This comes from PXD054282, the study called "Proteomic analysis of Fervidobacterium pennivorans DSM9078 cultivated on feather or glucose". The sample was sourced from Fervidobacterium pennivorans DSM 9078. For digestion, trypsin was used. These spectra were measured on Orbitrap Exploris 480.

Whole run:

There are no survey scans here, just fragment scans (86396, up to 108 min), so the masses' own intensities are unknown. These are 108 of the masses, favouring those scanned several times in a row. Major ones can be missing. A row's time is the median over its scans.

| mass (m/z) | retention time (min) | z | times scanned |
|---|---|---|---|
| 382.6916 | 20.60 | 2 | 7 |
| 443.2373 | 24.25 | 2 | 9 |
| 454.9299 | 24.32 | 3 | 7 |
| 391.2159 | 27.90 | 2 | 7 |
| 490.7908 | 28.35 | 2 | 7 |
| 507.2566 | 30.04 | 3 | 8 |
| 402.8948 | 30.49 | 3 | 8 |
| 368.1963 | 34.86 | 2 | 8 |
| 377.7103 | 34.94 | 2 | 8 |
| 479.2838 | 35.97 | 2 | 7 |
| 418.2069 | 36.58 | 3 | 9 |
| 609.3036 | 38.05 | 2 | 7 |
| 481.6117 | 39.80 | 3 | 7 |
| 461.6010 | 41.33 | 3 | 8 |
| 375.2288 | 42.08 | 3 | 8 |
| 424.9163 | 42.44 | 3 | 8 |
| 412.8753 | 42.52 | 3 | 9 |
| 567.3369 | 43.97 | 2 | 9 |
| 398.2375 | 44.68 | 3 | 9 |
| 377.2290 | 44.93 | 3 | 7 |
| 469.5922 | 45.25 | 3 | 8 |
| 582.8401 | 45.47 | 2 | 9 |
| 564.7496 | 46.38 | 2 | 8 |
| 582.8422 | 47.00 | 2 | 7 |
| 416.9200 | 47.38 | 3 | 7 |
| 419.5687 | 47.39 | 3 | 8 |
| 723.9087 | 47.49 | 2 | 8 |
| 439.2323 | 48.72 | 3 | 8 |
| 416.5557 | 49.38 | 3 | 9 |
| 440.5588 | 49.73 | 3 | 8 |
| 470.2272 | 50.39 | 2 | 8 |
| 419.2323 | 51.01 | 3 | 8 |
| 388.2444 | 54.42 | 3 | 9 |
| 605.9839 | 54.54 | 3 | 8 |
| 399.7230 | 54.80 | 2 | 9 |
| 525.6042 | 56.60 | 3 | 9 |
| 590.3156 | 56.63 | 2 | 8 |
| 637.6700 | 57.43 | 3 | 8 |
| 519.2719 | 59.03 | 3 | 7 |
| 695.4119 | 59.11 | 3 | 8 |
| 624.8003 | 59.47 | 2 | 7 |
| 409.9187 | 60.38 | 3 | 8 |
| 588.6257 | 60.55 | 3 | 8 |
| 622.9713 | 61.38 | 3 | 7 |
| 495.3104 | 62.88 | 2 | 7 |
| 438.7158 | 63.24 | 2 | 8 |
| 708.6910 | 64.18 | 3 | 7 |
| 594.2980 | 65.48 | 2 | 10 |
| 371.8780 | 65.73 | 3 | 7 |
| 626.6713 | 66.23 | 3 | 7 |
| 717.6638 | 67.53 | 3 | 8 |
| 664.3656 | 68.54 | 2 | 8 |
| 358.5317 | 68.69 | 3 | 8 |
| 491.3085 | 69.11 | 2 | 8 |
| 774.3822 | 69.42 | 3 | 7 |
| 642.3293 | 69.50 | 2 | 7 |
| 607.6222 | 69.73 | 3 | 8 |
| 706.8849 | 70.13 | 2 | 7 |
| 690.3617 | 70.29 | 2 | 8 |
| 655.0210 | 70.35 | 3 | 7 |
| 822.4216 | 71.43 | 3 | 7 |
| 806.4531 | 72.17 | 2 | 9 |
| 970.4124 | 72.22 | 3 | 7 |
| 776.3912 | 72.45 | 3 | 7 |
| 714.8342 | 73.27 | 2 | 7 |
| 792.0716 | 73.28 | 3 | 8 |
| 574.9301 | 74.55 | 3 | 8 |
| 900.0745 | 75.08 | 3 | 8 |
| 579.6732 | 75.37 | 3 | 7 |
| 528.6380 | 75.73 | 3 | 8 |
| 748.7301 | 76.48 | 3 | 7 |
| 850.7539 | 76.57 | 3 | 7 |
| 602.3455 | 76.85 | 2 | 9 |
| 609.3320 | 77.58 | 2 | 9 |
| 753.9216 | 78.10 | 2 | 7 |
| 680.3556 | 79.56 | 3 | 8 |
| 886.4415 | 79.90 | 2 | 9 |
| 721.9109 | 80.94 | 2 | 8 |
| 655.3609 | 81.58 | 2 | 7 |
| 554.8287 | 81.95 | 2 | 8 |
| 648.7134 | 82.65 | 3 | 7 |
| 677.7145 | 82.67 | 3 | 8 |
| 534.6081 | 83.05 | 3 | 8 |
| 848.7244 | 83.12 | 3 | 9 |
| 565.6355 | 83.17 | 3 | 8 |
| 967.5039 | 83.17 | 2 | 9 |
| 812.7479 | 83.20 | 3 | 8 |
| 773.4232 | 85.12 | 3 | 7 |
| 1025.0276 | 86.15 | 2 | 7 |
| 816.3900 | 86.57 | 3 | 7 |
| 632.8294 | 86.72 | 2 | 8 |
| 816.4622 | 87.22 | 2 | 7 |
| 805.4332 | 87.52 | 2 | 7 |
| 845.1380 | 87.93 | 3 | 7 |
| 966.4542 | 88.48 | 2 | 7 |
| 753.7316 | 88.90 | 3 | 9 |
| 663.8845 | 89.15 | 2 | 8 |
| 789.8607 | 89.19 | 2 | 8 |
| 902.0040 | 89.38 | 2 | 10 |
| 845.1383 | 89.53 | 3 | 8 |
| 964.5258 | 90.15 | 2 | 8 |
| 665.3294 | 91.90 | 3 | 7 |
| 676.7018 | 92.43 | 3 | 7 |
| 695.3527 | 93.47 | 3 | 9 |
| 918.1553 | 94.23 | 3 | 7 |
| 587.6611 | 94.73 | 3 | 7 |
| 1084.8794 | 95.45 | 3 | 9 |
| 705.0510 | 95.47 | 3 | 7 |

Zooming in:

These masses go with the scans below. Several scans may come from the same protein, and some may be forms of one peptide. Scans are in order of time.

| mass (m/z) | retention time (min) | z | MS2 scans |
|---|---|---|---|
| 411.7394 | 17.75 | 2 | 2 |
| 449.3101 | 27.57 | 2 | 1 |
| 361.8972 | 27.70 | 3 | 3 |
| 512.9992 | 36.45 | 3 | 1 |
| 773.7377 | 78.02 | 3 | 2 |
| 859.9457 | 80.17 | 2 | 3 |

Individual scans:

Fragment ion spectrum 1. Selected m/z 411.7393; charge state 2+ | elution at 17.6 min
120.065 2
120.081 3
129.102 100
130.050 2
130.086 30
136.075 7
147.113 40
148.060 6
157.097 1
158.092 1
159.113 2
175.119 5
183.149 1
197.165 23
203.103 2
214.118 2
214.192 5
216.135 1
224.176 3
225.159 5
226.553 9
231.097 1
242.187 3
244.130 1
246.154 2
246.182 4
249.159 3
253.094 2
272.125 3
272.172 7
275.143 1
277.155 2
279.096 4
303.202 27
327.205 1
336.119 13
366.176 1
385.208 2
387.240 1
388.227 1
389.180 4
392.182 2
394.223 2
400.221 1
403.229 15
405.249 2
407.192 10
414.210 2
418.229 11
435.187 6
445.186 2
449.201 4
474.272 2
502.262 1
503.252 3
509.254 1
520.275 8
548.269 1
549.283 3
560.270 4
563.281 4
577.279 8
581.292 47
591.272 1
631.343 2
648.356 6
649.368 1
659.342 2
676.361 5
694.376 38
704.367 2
Likeliest peptide: KIYDGVK
Reliability: confident, 99%
What each peak is: 129.10: y1-H2O, 581.29: y5, 147.11: y1, 694.38: y6, 130.09: y1-NH3, 303.20: y3, 403.23: precursor-NH3++, 336.12: int YDG, 418.23: y4, 520.28: b4, 136.08: imm. Y, 435.19: int YDGV, 676.36: b6, 225.16: b2-NH3, 214.19: a2, 560.27: b5-NH3, 246.18: y2, 279.10: int YD, 449.20: int IYDG, 563.28: y5-H2O, 224.18: b2-H2O, 503.25: b4-NH3, 249.16: int IY-CO, 272.13: int DGV, 242.19: b2, 392.18: int IYD, 277.16: int IY, 659.34: b6-NH3, 405.25: b3, 502.26: b4-H2O, 157.10: int GV, 400.22: y4-H2O, 387.24: b3-H2O, 388.23: b3-NH3

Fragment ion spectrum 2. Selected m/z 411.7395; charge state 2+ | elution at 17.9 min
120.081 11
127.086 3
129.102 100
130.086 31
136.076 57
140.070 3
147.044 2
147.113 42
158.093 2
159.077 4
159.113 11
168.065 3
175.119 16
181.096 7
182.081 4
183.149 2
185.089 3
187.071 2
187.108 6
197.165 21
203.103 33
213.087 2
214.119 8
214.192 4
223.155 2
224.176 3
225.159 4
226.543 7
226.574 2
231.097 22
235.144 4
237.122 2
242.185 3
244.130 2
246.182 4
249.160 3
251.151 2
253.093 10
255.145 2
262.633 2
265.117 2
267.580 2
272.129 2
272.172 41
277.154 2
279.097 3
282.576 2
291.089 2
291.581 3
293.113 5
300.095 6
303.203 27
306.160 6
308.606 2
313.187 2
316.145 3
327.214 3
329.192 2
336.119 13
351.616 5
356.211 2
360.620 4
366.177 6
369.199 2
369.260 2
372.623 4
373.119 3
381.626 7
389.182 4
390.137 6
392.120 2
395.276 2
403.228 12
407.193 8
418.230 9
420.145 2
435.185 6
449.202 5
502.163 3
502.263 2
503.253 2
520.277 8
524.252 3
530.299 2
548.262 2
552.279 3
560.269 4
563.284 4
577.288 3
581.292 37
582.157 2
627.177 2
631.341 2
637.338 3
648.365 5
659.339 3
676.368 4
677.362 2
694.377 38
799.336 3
Same precursor as scan 1 and at about the same time. Shared peaks include scan 1's b4, b6, y1, y2, y3, y4, y5 and y6.
Likeliest peptide: KIYDGVK
Reliability: confident, 99%
What each peak is: 129.10: y1-H2O, 136.08: imm. Y, 147.11: y1, 694.38: y6, 581.29: y5, 130.09: y1-NH3, 303.20: y3, 336.12: int YDG, 403.23: precursor-NH3++, 418.23: y4, 520.28: b4, 435.19: int YDGV, 449.20: int IYDG, 225.16: b2-NH3, 676.37: b6, 560.27: b5-NH3, 214.19: a2, 246.18: y2, 563.28: y5-H2O, 224.18: b2-H2O, 242.19: b2, 659.34: b6-NH3, 503.25: b4-NH3, 502.26: b4-H2O

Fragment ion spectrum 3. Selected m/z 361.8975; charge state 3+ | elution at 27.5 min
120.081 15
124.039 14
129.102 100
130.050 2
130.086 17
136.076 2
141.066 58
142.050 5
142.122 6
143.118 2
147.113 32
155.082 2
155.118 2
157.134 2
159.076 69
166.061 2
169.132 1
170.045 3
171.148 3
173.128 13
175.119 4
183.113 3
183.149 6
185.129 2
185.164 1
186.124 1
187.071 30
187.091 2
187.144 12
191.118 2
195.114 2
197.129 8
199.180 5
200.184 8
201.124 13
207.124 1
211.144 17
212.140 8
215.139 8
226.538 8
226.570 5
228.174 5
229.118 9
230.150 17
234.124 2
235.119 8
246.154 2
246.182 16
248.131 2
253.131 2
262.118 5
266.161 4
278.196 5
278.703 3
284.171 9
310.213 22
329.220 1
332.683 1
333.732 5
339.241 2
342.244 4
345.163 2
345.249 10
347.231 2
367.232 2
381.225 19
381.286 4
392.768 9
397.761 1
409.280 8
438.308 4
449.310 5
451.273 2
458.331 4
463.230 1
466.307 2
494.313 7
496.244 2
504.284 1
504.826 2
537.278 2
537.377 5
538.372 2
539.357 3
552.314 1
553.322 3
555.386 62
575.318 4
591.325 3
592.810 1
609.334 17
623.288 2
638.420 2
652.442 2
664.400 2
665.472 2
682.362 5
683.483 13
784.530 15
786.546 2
Likeliest peptide: GEITKPLVVK
Reliability: confident, 99%
What each peak is: 129.10: y1-H2O, 159.08: a2, 555.39: y5, 147.11: y1, 187.07: b2, 310.21: int PLV, 130.09: y1-NH3, 246.18: y2, 784.53: y7, 683.48: y6, 173.13: y3++, 345.25: y3, 392.77: y7++, 409.28: int PLVV, 278.20: y5++, 449.31: y8++, 333.73: y6-NH3++, 342.24: y6++, 458.33: y4, 438.31: int KPLV, 504.83: y9-H2O++, 339.24: int KPL

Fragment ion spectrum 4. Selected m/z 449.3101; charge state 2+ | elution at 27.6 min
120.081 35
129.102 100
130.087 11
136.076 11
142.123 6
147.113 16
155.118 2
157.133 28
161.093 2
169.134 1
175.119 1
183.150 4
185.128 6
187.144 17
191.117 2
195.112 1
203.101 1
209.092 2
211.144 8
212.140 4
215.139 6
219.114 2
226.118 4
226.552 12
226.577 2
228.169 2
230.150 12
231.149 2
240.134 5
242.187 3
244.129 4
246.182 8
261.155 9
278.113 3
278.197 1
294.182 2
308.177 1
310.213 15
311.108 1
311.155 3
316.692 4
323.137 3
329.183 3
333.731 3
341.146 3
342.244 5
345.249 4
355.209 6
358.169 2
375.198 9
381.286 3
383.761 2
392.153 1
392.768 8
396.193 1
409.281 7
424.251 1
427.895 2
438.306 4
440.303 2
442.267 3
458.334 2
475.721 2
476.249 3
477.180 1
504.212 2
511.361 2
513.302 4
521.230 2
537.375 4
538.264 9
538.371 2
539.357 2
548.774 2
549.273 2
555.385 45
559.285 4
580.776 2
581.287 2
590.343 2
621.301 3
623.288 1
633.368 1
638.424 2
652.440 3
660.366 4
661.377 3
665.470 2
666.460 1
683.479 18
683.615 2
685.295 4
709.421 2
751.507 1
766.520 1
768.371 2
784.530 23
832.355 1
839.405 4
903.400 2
Compared with scan 3, this peptide measures about 186.07 Da lighter. Shared peaks include that scan's y3, y4, y5, y5++, y6, y6++, y7 and y7++.
Likeliest peptide: ITKPLVVK
Reliability: confident, 99%
What each peak is: 129.10: y1-H2O, 555.39: y5, 784.53: y7, 683.48: y6, 187.14: a2, 147.11: y1, 310.21: int PLV, 130.09: y1-NH3, 246.18: y2, 392.77: y7++, 409.28: int PLVV, 215.14: b2, 342.24: y6++, 438.31: int KPLV, 345.25: y3, 333.73: y6-NH3++, 652.44: b6, 458.33: y4, 383.76: y7-H2O++, 440.30: precursor-H2O++, 228.17: y2-H2O, 766.52: y7-H2O, 666.46: y6-NH3, 751.51: b7, 278.20: y5++

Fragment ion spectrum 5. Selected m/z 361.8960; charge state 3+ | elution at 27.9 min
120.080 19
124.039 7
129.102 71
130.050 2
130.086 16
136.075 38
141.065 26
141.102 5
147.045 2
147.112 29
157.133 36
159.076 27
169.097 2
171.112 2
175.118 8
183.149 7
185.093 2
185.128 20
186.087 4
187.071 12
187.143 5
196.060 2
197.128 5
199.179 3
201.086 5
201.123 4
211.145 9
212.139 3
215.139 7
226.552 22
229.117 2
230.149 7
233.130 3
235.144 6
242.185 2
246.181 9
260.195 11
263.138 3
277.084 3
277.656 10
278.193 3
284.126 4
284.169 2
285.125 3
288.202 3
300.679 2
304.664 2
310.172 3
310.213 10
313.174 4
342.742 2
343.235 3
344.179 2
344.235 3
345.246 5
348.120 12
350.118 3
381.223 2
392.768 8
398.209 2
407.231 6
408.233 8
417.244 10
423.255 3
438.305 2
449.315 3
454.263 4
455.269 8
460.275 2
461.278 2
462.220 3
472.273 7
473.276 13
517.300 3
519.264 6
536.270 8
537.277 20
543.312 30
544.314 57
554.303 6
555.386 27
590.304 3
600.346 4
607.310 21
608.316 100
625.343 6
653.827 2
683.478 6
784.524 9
The same precursor as scan 3 and at about the same time. Recurring here: scan 3's y2, y3, y5, y5++, y6, y7, y7++ and y8++.
Likeliest peptide: GEITKPLVVK
Reliability: confident, 99%
What each peak is: 129.10: y1-H2O, 147.11: y1, 159.08: a2, 555.39: y5, 130.09: y1-NH3, 187.07: b2, 784.52: y7, 246.18: y2, 392.77: y7++, 683.48: y6, 345.25: y3, 278.19: y5++, 449.32: y8++, 460.28: b9-H2O++

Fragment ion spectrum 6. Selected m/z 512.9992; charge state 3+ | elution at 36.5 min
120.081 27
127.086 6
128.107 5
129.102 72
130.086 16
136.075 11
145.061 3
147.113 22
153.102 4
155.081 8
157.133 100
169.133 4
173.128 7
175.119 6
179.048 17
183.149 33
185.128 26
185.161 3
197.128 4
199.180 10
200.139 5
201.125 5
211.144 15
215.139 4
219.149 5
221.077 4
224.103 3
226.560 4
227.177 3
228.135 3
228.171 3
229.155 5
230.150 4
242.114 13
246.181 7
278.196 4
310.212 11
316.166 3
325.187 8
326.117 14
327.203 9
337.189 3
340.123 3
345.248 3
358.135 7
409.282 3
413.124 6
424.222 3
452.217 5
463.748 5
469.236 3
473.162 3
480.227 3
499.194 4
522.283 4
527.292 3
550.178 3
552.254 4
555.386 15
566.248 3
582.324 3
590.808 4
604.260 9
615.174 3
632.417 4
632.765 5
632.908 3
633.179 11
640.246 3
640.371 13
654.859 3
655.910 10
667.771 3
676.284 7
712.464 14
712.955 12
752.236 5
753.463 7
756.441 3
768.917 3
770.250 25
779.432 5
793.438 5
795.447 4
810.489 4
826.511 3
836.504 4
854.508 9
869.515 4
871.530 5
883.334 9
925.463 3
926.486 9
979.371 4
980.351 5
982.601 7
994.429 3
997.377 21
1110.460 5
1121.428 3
Against scan 3, this peptide measures about 453.31 Da heavier. The peaks in common include that scan's y1, y2, y3, y3++, y5 and y5++. Shifted by that mass: that scan's b2 to 640.37 (b6 here).
Likeliest peptide: ILARGEITKPLVVK
Reliability: confident, 99%
What each peak is: 129.10: y1-H2O, 147.11: y1, 130.09: y1-NH3, 555.39: y5, 640.37: b6, 199.18: a2, 655.91: y12++, 854.51: b8, 982.60: b9, 246.18: y2, 173.13: y3++, 753.46: b7, 229.16: y2-NH3, 219.15: b4-NH3++, 836.50: b8-H2O, 278.20: y5++, 345.25: y3, 826.51: a8, 227.18: b2, 228.17: y2-H2O

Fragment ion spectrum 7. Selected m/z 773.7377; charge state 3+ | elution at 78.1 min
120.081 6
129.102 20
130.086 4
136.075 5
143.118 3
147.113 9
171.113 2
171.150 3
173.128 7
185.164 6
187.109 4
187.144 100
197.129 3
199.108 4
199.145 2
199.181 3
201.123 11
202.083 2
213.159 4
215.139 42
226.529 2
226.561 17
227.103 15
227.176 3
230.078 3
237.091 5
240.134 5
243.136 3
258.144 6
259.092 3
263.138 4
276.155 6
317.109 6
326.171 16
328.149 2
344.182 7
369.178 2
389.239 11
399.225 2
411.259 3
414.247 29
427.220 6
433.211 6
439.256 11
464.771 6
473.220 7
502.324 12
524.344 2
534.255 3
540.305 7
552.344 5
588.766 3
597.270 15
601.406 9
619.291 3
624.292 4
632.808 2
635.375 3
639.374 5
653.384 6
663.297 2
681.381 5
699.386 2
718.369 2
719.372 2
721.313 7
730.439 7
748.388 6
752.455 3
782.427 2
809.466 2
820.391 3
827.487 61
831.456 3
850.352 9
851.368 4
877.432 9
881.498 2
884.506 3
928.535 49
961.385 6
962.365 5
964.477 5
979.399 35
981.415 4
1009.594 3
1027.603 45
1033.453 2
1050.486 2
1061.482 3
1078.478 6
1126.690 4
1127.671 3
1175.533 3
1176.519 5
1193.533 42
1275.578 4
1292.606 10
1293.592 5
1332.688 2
Likeliest peptide: TLEEKFESNDVVTPEVLLEK
Reliability: confident, 99%
What each peak is: 187.14: a2, 827.49: y7, 928.54: y8, 1027.60: y9, 1193.53: b10, 215.14: b2, 414.25: y7++, 129.10: y1-H2O, 326.17: b3-H2O, 597.27: b10++, 227.10: int PE, 502.32: y4, 439.26: int PEVL, 389.24: y3, 201.12: int VT, 1292.61: b11, 147.11: y1, 877.43: b7, 730.44: y6, 173.13: int VT-CO, 344.18: b3, 473.22: b4, 276.16: y2, 748.39: b6, 258.14: y2-H2O, 464.77: y8++, 427.22: int VTPE, 185.16: int VL-CO, 317.11: int SND, 120.08: imm. F, 681.38: int PEVLLE, 199.11: int TP, 213.16: int VL, 1275.58: b11-NH3, 130.09: y1-NH3, 259.09: int EE, 534.26: int EEKF, 243.14: int LE, 1009.59: y9-H2O, 230.08: int ND, 197.13: b2-H2O, 1061.48: b9-NH3, 199.18: int LL-CO, 227.18: int LL, 171.15: int VV-CO, 171.11: int TP-CO, 328.15: int TPE, 202.08: int SN, 199.15: int VV

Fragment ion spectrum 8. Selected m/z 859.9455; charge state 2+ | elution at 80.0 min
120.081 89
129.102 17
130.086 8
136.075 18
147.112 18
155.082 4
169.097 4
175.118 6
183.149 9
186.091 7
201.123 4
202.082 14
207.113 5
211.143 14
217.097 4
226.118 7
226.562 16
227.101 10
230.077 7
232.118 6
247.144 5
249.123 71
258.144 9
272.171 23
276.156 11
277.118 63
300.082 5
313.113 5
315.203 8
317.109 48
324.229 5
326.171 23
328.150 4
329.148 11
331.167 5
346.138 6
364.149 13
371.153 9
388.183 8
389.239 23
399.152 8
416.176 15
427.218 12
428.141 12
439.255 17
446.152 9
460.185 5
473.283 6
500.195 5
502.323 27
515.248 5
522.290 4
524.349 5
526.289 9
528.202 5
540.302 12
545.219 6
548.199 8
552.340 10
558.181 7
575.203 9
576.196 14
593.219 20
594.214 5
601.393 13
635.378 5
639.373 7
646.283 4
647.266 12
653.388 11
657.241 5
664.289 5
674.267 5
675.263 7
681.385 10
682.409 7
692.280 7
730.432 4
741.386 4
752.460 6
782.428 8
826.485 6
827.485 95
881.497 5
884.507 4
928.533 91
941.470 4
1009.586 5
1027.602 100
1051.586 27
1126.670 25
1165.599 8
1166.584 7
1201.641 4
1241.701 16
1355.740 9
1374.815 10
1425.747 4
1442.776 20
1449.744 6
Relative to scan 7, this peptide measures about 600.31 Da lighter. Recurring here: that scan's y1, y2, y3, y4, y6, y7, y8 and y9. Moved by the same mass: scan 7's b7 to 277.12 (b2 here), b10 to 593.22 (b5 here).
Likeliest peptide: FESNDVVTPEVLLEK
Reliability: confident, 99%
What each peak is: 1027.60: y9, 827.49: y7, 928.53: y8, 120.08: imm. F, 249.12: a2, 277.12: b2, 317.11: int SND, 502.32: y4, 1126.67: y10, 326.17: int PEV, 389.24: y3, 593.22: b5, 1442.78: y13, 147.11: y1, 129.10: y1-H2O, 439.26: int PEVL, 1241.70: y11, 416.18: int SNDV, 576.20: b5-NH3, 202.08: int SN, 364.15: b3, 601.39: y5, 427.22: int VTPE, 276.16: y2, 329.15: int NDV, 552.34: int PEVLL, 681.39: int PEVLLE, 227.10: int PE, 1355.74: y12, 258.14: y2-H2O, 575.20: b5-H2O, 446.15: int ESND, 130.09: y1-NH3, 675.26: b6-NH3, 230.08: int ND, 346.14: b3-H2O, 460.19: b4-H2O, 1009.59: y9-H2O, 730.43: y6, 201.12: int VT, 328.15: int TPE

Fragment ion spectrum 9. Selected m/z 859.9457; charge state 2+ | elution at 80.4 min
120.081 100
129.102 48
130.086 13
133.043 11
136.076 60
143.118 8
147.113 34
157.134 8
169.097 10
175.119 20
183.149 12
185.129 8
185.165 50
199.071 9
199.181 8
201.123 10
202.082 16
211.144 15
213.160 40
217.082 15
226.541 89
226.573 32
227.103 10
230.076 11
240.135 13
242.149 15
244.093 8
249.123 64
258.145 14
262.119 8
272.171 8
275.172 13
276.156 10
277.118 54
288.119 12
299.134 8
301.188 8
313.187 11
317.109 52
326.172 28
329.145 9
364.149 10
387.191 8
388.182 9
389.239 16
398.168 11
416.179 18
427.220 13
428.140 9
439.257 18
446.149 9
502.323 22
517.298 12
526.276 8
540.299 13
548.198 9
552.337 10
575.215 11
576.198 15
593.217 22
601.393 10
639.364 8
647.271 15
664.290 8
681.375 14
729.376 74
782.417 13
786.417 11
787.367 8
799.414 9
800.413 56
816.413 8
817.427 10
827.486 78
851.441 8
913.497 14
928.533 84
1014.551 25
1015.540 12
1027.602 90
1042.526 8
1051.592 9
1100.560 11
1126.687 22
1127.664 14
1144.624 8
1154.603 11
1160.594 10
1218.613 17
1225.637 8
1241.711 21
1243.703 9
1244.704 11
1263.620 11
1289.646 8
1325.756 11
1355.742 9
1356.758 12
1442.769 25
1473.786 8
Same precursor as scan 8 and at about the same time. Shared peaks include scan 8's y4, y5, y7, y8, y9, y11, y12 and y13.
Likeliest peptide: FESNDVVTPEVLLEK
Reliability: confident, 99%
What each peak is: 120.08: imm. F, 1027.60: y9, 928.53: y8, 827.49: y7, 249.12: a2, 277.12: b2, 317.11: int SND, 129.10: y1-H2O, 147.11: y1, 326.17: int PEV, 1442.77: y13, 593.22: b5, 502.32: y4, 1241.71: y11, 439.26: int PEVL, 416.18: int SNDV, 389.24: y3, 576.20: b5-NH3, 258.15: y2-H2O, 130.09: y1-NH3, 427.22: int VTPE, 575.22: b5-H2O, 786.42: y14++, 276.16: y2, 552.34: int PEVLL, 601.39: y5, 364.15: b3, 1355.74: y12, 329.15: int NDV, 446.15: int ESND, 851.44: precursor-NH3++

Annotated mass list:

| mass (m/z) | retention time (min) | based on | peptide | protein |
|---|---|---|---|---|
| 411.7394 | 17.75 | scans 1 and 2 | KIYDGVK | rplO |
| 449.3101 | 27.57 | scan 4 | ITKPLVVK | rplO |
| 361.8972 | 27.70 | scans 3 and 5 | GEITKPLVVK | rplO |
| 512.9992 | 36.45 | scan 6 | ILARGEITKPLVVK | rplO |
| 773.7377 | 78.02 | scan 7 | TLEEKFESNDVVTPEVLLEK | rplO |
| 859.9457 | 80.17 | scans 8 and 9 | FESNDVVTPEVLLEK | rplO |

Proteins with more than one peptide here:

- Scans 1, 2, 3, 4, 5, 6, 7, 8 and 9: 6 peptides of Large ribosomal subunit protein uL15 (rplO, H9UD78). These scans cover residues 85-104 and 109-129 of its 151 residues.